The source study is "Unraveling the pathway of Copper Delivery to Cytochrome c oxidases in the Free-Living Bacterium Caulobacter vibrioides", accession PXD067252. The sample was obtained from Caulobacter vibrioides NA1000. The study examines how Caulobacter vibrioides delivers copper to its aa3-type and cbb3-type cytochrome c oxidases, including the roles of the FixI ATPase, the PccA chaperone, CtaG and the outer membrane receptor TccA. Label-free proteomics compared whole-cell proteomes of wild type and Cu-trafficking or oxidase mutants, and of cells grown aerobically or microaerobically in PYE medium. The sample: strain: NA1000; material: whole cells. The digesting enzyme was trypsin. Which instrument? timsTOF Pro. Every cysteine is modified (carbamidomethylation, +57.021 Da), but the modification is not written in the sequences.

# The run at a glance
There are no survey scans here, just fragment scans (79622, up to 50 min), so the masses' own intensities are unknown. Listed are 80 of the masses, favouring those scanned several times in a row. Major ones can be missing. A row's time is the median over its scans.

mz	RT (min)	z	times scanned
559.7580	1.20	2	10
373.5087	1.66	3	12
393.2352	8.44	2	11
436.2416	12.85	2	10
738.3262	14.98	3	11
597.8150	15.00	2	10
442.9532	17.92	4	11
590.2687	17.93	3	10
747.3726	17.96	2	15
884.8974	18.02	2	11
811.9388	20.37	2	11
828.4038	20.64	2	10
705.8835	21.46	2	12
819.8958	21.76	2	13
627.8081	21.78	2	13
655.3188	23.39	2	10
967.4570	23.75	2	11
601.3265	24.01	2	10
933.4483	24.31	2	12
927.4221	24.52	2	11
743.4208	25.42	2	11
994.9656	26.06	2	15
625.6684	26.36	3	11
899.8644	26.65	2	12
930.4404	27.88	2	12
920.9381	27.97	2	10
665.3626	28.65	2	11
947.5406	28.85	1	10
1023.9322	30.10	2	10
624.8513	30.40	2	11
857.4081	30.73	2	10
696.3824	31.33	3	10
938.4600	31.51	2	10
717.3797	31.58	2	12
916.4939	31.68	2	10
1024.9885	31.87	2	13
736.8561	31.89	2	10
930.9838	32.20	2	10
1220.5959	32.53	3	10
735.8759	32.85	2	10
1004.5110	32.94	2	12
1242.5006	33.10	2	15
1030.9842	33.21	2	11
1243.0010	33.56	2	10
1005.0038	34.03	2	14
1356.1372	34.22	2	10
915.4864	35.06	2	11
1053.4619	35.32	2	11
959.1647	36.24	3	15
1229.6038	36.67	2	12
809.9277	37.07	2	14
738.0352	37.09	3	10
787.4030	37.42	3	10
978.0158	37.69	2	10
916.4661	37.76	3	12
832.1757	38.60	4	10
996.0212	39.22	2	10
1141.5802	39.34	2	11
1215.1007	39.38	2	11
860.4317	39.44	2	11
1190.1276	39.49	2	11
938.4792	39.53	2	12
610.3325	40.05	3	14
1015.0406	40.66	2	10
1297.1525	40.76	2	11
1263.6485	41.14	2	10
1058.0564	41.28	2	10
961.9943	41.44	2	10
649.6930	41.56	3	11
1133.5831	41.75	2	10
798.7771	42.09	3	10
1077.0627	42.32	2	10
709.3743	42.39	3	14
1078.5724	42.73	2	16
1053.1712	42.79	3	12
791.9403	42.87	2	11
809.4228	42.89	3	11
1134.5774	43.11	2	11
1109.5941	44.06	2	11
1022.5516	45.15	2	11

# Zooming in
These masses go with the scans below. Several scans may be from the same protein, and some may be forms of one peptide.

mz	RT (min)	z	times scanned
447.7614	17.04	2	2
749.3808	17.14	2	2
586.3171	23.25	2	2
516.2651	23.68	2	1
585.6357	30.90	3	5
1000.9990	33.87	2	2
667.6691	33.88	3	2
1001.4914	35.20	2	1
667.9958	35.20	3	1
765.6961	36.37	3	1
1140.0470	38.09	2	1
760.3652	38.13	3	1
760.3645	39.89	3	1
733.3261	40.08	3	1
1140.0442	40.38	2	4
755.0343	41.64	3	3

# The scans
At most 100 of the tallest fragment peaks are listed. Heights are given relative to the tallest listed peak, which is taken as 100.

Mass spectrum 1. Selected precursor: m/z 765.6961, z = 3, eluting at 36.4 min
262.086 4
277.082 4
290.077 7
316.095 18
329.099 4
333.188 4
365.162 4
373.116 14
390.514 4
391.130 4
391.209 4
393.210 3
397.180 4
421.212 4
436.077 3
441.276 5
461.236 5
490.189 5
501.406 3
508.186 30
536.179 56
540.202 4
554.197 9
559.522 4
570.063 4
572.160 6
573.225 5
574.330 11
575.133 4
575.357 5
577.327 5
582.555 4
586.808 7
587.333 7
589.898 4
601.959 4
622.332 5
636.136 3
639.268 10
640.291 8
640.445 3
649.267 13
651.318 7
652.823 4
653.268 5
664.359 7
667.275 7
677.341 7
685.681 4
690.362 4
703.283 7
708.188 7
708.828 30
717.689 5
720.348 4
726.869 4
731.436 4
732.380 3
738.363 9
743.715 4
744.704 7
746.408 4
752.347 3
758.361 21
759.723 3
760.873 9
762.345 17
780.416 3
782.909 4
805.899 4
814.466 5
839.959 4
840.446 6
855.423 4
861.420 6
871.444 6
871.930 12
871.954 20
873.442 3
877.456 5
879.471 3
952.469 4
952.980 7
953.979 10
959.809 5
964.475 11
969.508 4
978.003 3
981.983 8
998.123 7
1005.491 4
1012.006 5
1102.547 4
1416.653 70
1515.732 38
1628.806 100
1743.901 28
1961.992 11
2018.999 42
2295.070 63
Ion assignments: 333.19 (y3+ +TGR); 574.33 (y6+ +LGA); 877.46 (y9+ +M(ox)GV); 964.48 (y10+ +S); 651.32 (y13++ +EAH); 1416.65 (y14+ +D); 708.83 (y14++); 1515.73 (y15+ +V); 758.36 (y15++); 1628.81 (y16+ +L); 871.44 (y17++ +L); 952.98 (y18++ +Y); 1961.99 (y19+ +G); 2019.00 (y20+ +G); 277.08 (b2+ +EM(ox)); 391.13 (b4+ +GG); 554.20 (b5+ +Y); 667.28 (b6+ +L); 805.90 (y16-H2O++); 316.10 (b3-H2O+); 373.12 (b4-H2O+); 490.19 (b5-CH4SO+); 536.18 (b5-H2O+); 649.27 (b6-H2O+); 762.35 (b7-H2O+); 861.42 (b8-H2O+); 2295.07 (p+); 262.09 (int. M(ox)GG)
Match: EM(ox)GGYLLVDEAHSM(ox)GVLGATGR - 0.99
From: Serine palmitoyltransferase (spt, A0A0H3C7E9)

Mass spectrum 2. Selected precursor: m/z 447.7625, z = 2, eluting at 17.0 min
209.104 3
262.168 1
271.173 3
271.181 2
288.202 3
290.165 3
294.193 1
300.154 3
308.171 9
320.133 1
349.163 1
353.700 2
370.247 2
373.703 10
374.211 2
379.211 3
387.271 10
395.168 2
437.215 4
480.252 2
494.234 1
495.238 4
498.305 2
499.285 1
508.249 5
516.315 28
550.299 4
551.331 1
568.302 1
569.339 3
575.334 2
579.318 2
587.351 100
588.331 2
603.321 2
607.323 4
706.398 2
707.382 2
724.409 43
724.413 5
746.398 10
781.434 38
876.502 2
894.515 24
Ion assignments: 288.20 (y2+ +IR); 387.27 (y3+ +V); 516.32 (y4+ +E); 587.35 (y5+ +A); 724.41 (y6+ +H); 781.43 (y7+ +G); 308.17 (b3+ +LGH); 379.21 (b4+ +A); 508.25 (b5+ +E); 607.32 (b6+ +V); 271.17 (y2-NH3+); 370.25 (y3-NH3+); 498.31 (y4-H2O+); 499.29 (y4-NH3+); 569.34 (y5-H2O+); 706.40 (y6-H2O+); 707.38 (y6-NH3+); 353.70 (y6-H2O++); 290.17 (b3-H2O+); 480.25 (a5+); 894.52 (p+); 209.10 (int. HA); 300.15 (int. AEV); 395.17 (int. GHAE); 437.22 (int. HAEV)
Match: LGHAEVIR - 0.99
From: Serine palmitoyltransferase (spt, A0A0H3C7E9)

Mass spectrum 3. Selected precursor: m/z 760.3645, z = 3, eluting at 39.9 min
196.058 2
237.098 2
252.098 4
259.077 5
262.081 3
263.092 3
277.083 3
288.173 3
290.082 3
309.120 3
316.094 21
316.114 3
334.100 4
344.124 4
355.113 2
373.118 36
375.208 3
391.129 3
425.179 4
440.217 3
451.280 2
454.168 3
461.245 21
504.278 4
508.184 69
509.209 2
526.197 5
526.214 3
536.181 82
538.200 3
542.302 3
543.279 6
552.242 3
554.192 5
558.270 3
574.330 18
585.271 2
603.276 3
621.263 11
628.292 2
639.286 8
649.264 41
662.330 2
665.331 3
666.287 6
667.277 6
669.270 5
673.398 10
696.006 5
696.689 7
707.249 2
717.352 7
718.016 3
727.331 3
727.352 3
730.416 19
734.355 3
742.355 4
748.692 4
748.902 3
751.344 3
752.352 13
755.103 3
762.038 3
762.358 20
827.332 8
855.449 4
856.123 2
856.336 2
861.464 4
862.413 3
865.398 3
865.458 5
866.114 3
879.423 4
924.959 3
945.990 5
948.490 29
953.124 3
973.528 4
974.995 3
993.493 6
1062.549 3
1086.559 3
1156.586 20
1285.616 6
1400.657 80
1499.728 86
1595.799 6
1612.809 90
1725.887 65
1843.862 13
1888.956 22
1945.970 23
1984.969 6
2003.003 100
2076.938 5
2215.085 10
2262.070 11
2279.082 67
Compared with scan 1, the neutral mass is about 15.99 Da lighter. Recurring here: that scan's b2+, b4+, b5+, b6+ and y6+. Moved by the same mass: that scan's y9+ to 861.46, y10+ to 948.49, y14+ to 1400.66, y15+ to 1499.73, y16+ to 1612.81.
Ion assignments: 461.25 (y5+); 574.33 (y6+ +L); 673.40 (y7+ +V); 730.42 (y8+ +G); 861.46 (y9+ +M); 948.49 (y10+ +S); 543.28 (y11++ +H); 1156.59 (y12+ +A); 1285.62 (y13+ +E); 1400.66 (y14+ +D); 1499.73 (y15+ +V); 1612.81 (y16+ +L); 1725.89 (y17+ +L); 1888.96 (y18+ +Y); 1945.97 (y19+ +G); 2003.00 (y20+ +G); 717.35 (y21+++ +M(ox)); 277.08 (b2+ +EM(ox)); 334.10 (b3+ +G); 391.13 (b4+ +G); 554.19 (b5+ +Y); 667.28 (b6+ +L); 879.42 (b8+ +LV); 1595.80 (y16-NH3+); 1984.97 (y20-H2O+); 993.49 (y20-NH3++); 259.08 (b2-H2O+); 316.09 (b3-H2O+); 373.12 (b4-H2O+); 536.18 (b5-H2O+); 603.28 (b6-CH4SO+); 649.26 (b6-H2O+); 762.36 (b7-H2O+); 526.20 (a5+); 2279.08 (p+); 316.11 (int. DEA); 425.18 (int. EAHS)
Match: EM(ox)GGYLLVDEAHSMGVLGATGR - 0.99
From: Serine palmitoyltransferase (spt, A0A0H3C7E9)

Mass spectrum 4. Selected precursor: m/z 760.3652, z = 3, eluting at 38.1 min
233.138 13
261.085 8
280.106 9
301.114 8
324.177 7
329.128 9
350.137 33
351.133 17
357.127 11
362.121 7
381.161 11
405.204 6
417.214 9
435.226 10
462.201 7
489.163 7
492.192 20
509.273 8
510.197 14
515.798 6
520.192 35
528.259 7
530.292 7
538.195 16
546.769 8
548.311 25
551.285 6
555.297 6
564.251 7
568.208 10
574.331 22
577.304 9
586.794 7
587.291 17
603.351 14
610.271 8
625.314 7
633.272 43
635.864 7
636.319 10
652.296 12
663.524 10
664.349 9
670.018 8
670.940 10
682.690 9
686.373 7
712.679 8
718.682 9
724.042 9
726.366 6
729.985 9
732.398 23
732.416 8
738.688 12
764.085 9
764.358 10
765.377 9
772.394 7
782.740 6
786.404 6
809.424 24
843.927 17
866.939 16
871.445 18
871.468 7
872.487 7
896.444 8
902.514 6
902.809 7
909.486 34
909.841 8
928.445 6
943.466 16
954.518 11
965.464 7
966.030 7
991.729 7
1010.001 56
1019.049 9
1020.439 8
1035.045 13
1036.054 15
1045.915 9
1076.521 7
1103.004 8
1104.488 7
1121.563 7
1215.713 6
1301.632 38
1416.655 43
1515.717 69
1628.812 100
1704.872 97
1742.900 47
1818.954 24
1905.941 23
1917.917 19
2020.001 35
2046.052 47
Against scan 1, the neutral mass is about 15.99 Da lighter. Recurring here: scan 1's y6+, y14+, y15+, y16+ and y17++. Moved by the same mass: that scan's b5+ to 538.20.
Ion assignments: 574.33 (y6+); 551.29 (y11++); 586.79 (y12++ +A); 1301.63 (y13+ +E); 1416.66 (y14+ +D); 1515.72 (y15+ +V); 1628.81 (y16+ +L); 871.45 (y17++ +L); 1010.00 (y20++ +GGY); 538.20 (b5+); 764.36 (b7+ +LL); 357.13 (b4-H2O+); 520.19 (b5-H2O+); 633.27 (b6-H2O+); 417.21 (int. M(ox)GVL)
Match: EMGGYLLVDEAHSM(ox)GVLGATGR - 0.90
From: Serine palmitoyltransferase (spt, A0A0H3C7E9)

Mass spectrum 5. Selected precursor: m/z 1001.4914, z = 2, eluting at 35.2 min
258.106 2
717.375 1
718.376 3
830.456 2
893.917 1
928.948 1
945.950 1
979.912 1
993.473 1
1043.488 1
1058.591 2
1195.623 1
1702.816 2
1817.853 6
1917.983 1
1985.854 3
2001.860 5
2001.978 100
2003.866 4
Ion assignments: 717.38 (y6+); 830.46 (y7+ +L); 1058.59 (y9+ +VE); 1195.62 (y10+ +H); 1702.82 (y15+); 1817.85 (y16+ +N(deam)); 1043.49 (b10+); 2001.98 (p+)
Match: IAN(deam)GSFESHVELEQELAK - 0.90
From: Serine palmitoyltransferase (spt, A0A0H3C7E9)

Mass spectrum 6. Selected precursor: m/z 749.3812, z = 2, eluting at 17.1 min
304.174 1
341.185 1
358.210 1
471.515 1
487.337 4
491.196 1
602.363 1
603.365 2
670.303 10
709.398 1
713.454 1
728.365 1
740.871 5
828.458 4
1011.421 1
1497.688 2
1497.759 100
Ion assignments: 487.34 (y4+); 602.36 (y5+ +D); 828.46 (y7+ +PE); 304.17 (b2+ +FR); 670.30 (b5+ +HND); 1011.42 (b8+ +PED); 740.87 (p-NH3++); 1497.76 (p+)
Match: FRHNDPEDLAKR - 0.90
From: Serine palmitoyltransferase (spt, A0A0H3C7E9)

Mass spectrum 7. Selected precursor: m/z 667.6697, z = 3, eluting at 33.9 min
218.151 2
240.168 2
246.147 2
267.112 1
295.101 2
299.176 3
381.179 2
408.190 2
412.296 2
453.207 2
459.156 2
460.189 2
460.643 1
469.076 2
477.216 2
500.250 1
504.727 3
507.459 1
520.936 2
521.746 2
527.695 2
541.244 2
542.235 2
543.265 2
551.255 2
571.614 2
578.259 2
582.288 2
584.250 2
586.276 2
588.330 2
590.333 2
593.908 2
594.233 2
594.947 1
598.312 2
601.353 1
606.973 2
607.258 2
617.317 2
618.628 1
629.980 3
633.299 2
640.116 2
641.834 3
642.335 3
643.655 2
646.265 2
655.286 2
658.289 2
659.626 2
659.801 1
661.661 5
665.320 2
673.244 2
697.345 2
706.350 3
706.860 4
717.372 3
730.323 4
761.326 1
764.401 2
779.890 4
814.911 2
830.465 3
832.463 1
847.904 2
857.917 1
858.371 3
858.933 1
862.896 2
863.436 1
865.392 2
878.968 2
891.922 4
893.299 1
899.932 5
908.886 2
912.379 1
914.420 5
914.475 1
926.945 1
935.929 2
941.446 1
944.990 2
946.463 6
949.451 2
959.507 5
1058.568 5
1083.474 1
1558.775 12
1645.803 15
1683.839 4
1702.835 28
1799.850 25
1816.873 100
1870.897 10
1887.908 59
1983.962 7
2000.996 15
Compared with scan 5, the neutral mass is about 0.98 Da lighter. Recurring here: that scan's y6+, y7+, y9+ and y15+. Moved by the same mass: scan 5's y16+ to 1816.87.
Ion assignments: 218.15 (y2+ +AK); 588.33 (y5+ +QEL); 717.37 (y6+ +E); 830.47 (y7+ +L); 959.51 (y8+ +E); 1058.57 (y9+ +V); 598.31 (y10++ +H); 641.83 (y11++ +S); 706.35 (y12++ +E); 1558.78 (y13+ +F); 779.89 (y13++); 1645.80 (y14+ +S); 1702.84 (y15+ +G); 1816.87 (y16+ +N); 1887.91 (y17+ +A); 299.18 (b3+ +IAN); 521.75 (b10++); 586.28 (b11++ +E); 697.35 (y12-H2O++); 1799.85 (y16-NH3+); 899.93 (y16-H2O++); 1870.90 (y17-NH3+); 935.93 (y17-NH3++); 661.66 (p-H2O+++); 2001.00 (p+); 453.21 (int. ESHV); 642.34 (y11++ iso1)
Match: IANGSFESHVELEQELAK - 0.99
From: Serine palmitoyltransferase (spt, A0A0H3C7E9)

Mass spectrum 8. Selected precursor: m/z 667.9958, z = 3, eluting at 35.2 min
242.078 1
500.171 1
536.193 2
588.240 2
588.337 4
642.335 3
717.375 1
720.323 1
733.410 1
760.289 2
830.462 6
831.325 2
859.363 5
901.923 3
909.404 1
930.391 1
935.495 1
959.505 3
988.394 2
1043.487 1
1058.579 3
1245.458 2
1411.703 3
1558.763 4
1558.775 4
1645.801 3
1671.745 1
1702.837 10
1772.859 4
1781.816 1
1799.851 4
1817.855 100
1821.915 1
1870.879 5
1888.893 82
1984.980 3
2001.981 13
The same neutral mass as scan 5, in a different charge state and at about the same time. The peaks in common include that scan's b10+, y6+, y7+, y9+, y15+ and y16+.
Ion assignments: 588.34 (y5+); 717.38 (y6+ +E); 830.46 (y7+ +L); 959.51 (y8+ +E); 1058.58 (y9+ +V); 1411.70 (y12+ +ESH); 1558.78 (y13+ +F); 1645.80 (y14+ +S); 1702.84 (y15+ +G); 1817.86 (y16+ +N(deam)); 1888.89 (y17+ +A); 720.32 (b7+); 1043.49 (b10+ +SHV); 1671.75 (b15+); 1799.85 (y16-H2O+); 1870.88 (y17-H2O+); 2001.98 (p+)
Match: IAN(deam)GSFESHVELEQELAK - 0.95
From: Serine palmitoyltransferase (spt, A0A0H3C7E9)

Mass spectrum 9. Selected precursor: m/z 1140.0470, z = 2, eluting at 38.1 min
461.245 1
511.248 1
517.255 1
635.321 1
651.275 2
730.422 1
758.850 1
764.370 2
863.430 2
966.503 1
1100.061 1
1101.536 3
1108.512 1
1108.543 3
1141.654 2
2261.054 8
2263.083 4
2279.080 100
Ion assignments: 461.25 (y5+); 730.42 (y8+ +GVL); 1101.54 (y11+ +HSM(ox)); 651.28 (b6+); 764.37 (b7+ +L); 863.43 (b8+ +V); 2279.08 (p+)
Match: EMGGYLLVDEAHSM(ox)GVLGATGR - 0.90
From: Serine palmitoyltransferase (spt, A0A0H3C7E9)

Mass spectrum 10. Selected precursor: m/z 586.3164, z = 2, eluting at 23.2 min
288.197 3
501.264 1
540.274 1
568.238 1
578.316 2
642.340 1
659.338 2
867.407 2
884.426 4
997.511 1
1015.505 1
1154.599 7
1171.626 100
Ion assignments: 288.20 (y2+ +LR); 1015.51 (y8+); 884.43 (b7+); 997.51 (b8+ +L); 867.41 (b7-NH3+); 1171.63 (p+)
Match: RMIEQPELR - 0.90
From: Serine palmitoyltransferase (spt, A0A0H3C7E9)

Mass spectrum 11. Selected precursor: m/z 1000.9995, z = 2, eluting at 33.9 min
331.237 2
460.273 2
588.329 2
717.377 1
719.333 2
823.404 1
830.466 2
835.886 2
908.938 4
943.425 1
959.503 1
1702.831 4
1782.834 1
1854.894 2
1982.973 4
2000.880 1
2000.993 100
The same neutral mass as scan 7, at another charge and at about the same time. Shared peaks include that scan's y5+, y6+, y7+, y8+ and y15+.
Ion assignments: 331.24 (y3+ +LAK); 460.27 (y4+ +E); 588.33 (y5+ +Q); 717.38 (y6+ +E); 830.47 (y7+ +L); 959.50 (y8+ +E); 823.40 (y14++); 1702.83 (y15+ +G); 908.94 (y16++ +N); 719.33 (b7+); 943.43 (b9+ +SH); 835.89 (b15++); 1854.89 (b17+ +LA); 2000.99 (p+)
Match: IANGSFESHVELEQELAK - 0.99
From: Serine palmitoyltransferase (spt, A0A0H3C7E9)

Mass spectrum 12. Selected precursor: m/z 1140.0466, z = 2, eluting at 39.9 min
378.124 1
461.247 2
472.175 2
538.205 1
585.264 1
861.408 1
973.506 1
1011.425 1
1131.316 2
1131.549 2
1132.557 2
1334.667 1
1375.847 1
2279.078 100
Ion assignments: 461.25 (y5+); 973.51 (y19++); 861.41 (b8-H2O+); 1131.55 (p-NH3++); 2279.08 (p+)
Match: EM(ox)GGYLLVDEAHSMGVLGATGR - 0.35; or EMGGYLLVDEAHSM(ox)GVLGATGR - 0.20; or another sequence or form - 0.45
From: Serine palmitoyltransferase (spt, A0A0H3C7E9), if the peptide is right

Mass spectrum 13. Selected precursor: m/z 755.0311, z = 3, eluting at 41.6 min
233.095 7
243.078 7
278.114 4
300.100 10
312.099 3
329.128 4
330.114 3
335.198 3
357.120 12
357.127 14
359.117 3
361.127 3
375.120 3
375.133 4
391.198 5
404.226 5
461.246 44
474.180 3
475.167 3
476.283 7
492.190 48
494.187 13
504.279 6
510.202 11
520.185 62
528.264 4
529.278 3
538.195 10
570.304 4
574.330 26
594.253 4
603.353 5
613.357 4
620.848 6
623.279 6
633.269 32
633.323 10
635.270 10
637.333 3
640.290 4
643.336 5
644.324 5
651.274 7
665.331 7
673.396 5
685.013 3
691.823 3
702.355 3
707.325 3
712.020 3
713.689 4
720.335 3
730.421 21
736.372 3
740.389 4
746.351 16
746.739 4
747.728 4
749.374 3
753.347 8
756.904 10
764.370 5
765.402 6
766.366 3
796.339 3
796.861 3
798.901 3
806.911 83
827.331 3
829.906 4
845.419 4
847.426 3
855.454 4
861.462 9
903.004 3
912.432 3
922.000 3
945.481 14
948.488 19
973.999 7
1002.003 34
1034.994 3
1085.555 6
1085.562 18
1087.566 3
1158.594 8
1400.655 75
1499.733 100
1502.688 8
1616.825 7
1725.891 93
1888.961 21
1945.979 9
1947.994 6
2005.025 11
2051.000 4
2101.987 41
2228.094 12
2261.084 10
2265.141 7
Compared with scan 3, this peptide measures about 16.00 Da lighter. The peaks in common include that scan's y8+, y9+, y10+, y14+, y15+, y17+, y18+ and y19+. Shifted by that mass, divided by the ion's charge: scan 3's b4+ to 375.13, b5+ to 538.20, b6+ to 651.27, y21+++ to 712.02.
Ion assignments: 404.23 (y4+); 461.25 (y5+ +G); 574.33 (y6+ +L); 673.40 (y7+ +V); 730.42 (y8+ +G); 861.46 (y9+ +M); 948.49 (y10+ +S); 1085.56 (y11+ +H); 1400.66 (y14+ +DEA); 1499.73 (y15+ +V); 806.91 (y16++ +L); 1725.89 (y17+ +L); 1888.96 (y18+ +Y); 1945.98 (y19+ +G); 1002.00 (y20++ +G); 712.02 (y21+++ +M); 375.13 (b4+); 538.20 (b5+ +Y); 651.27 (b6+ +L); 764.37 (b7+ +L); 691.82 (y14-H2O++); 243.08 (b2-H2O+); 300.10 (b3-H2O+); 357.12 (b4-H2O+); 520.19 (b5-H2O+); 633.27 (b6-H2O+); 746.35 (b7-H2O+); 845.42 (b8-H2O+); 233.10 (a2+); 510.20 (a5+); 736.37 (a7+); 278.11 (int. GGY); 391.20 (int. GGYL)
Match: EMGGYLLVDEAHSMGVLGATGR - 0.99
From: Serine palmitoyltransferase (spt, A0A0H3C7E9)

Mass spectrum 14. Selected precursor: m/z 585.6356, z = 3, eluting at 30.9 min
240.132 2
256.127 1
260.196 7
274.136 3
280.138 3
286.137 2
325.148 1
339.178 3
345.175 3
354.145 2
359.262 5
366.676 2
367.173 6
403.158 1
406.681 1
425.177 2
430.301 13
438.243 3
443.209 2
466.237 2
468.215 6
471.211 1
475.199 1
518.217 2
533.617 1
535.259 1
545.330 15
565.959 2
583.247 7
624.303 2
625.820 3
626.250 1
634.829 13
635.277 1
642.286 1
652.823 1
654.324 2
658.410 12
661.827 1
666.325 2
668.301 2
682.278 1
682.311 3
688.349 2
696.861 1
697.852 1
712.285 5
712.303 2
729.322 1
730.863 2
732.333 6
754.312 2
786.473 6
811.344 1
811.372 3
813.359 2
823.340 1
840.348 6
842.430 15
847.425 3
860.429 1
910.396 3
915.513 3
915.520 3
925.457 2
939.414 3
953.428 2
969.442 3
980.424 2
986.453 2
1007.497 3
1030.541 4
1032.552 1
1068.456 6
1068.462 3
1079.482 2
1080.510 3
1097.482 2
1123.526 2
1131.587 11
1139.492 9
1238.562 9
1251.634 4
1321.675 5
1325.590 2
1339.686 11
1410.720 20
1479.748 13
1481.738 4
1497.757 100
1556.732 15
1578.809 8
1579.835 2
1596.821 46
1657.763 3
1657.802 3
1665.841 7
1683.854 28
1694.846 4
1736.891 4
Ion assignments: 260.20 (y2+ +LK); 359.26 (y3+ +V); 430.30 (y4+ +A); 545.33 (y5+ +D); 658.41 (y6+ +I); 786.47 (y7+ +Q); 915.51 (y8+ +E); 1030.54 (y9+ +D); 1131.59 (y10+ +T); 634.83 (y11++ +H); 1339.69 (y12+ +A); 1410.72 (y13+ +A); 1497.76 (y14+ +S); 1596.82 (y15+ +V); 1683.85 (y16+ +S); 842.43 (y16++); 345.18 (b4+); 624.30 (b7+ +AAH); 1097.48 (b11+); 1325.59 (b13+ +ID); 1251.63 (y11-NH3+); 625.82 (y11-H2O++); 1321.68 (y12-H2O+); 661.83 (y12-NH3++); 696.86 (y13-H2O++); 1479.75 (y14-H2O+); 1578.81 (y15-H2O+); 1665.84 (y16-H2O+); 240.13 (b3-H2O+); 1079.48 (b11-H2O+); 280.14 (int. AAH); 286.14 (int. DAV); 367.17 (int. SAAH); 425.18 (int. AHTD)
Match: ASVSAAHTDEQIDAVLK - 0.99
From: Serine palmitoyltransferase (spt, A0A0H3C7E9)

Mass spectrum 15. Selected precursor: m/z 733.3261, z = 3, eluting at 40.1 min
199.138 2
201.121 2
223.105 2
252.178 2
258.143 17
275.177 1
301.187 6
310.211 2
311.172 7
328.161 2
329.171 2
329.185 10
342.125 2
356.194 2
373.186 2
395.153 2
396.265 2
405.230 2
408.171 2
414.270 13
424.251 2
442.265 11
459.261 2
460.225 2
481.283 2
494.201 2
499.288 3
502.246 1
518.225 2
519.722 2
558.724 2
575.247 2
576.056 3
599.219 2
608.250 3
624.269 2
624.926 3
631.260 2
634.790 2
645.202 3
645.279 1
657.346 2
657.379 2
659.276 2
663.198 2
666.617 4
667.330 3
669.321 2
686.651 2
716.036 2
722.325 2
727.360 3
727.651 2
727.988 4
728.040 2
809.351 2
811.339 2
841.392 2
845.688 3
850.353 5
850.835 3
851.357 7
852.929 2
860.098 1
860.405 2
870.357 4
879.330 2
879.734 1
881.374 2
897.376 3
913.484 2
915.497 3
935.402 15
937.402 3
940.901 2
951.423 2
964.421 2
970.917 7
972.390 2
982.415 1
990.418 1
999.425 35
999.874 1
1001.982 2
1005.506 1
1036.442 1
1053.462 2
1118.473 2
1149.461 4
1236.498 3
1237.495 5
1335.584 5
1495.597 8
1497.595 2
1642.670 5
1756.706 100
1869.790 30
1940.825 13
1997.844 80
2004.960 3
Ion assignments: 405.23 (y3+ +VMR); 667.33 (y5+ +FD); 897.38 (y7+ +DD); 1149.46 (y9+ +DH); 1236.50 (y10+ +S); 1335.58 (y11+ +V); 1495.60 (y12+ +C); 1642.67 (y13+ +F); 850.35 (y14++ +G); 1756.71 (y15+ +G); 1869.79 (y16+ +I); 935.40 (y16++); 1940.83 (y17+ +A); 970.92 (y17++); 1997.84 (y18+ +G); 999.43 (y18++); 666.62 (y18+++); 201.12 (b2+ +SL); 258.14 (b3+ +G); 329.19 (b4+ +A); 442.27 (b5+ +I); 499.29 (b6+ +G); 502.25 (y4-H2O+); 659.28 (y11-H2O++); 870.36 (y15-NH3++); 990.42 (y18-H2O++); 311.17 (b4-H2O+); 424.25 (b5-H2O+); 481.28 (b6-H2O+); 301.19 (a4+); 414.27 (a5+); 727.65 (p-NH3+++); 727.99 (p-NH3+++ iso1)
Match: SLGAIGGFCVSDHDDFDVMR - 0.99
From: Serine palmitoyltransferase (spt, A0A0H3C7E9)

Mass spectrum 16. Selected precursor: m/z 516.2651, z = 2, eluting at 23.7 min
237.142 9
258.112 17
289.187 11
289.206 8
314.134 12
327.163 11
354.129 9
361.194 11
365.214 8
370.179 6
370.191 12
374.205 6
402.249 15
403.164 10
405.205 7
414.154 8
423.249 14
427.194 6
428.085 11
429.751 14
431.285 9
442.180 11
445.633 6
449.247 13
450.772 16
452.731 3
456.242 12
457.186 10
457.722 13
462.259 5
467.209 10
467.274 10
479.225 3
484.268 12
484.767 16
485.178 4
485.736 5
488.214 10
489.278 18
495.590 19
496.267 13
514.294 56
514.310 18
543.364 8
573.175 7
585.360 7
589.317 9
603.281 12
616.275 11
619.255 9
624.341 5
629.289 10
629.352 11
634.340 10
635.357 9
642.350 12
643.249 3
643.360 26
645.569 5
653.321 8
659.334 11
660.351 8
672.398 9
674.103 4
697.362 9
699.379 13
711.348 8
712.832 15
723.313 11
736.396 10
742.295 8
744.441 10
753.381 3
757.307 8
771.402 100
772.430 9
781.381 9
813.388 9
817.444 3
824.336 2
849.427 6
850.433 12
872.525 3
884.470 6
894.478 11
Ion assignments: 514.29 (y4+); 642.35 (y5+ +Q); 771.40 (y6+ +E); 884.47 (y7+ +I); 624.34 (y5-H2O+); 753.38 (y6-H2O+)
Match: M(ox)IEQPELR - 0.98
From: Serine palmitoyltransferase (spt, A0A0H3C7E9)

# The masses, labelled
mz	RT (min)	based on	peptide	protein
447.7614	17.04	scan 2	LGHAEVIR	spt
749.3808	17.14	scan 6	FRHNDPEDLAKR	spt
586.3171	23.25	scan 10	RMIEQPELR	spt
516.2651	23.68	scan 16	M(ox)IEQPELR	spt
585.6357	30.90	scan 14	ASVSAAHTDEQIDAVLK	spt
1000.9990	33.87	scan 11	IANGSFESHVELEQELAK	spt
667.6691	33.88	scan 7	IANGSFESHVELEQELAK	spt
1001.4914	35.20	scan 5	IAN(deam)GSFESHVELEQELAK	spt
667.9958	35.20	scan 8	IAN(deam)GSFESHVELEQELAK	spt
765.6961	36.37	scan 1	EM(ox)GGYLLVDEAHSM(ox)GVLGATGR	spt
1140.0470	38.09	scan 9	EMGGYLLVDEAHSM(ox)GVLGATGR	spt
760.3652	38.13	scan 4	EMGGYLLVDEAHSM(ox)GVLGATGR	spt
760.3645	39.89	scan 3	EM(ox)GGYLLVDEAHSMGVLGATGR	spt
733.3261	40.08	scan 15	SLGAIGGFCVSDHDDFDVMR	spt
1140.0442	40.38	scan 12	EM(ox)GGYLLVDEAHSMGVLGATGR (only a guess)	spt, if the peptide is right
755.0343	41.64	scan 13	EMGGYLLVDEAHSMGVLGATGR	spt

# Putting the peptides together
- Scans 1, 2, 3, 4, 5, 6, 7, 8, 9, 10, 11, 13, 14, 15 and 16: 8 peptides of Serine palmitoyltransferase (spt, A0A0H3C7E9). These scans cover residues 82-99, 146-165, 202-223, 245-264, 290-298 and 368-384 of its 404 residues. Scan 12 may belong here too.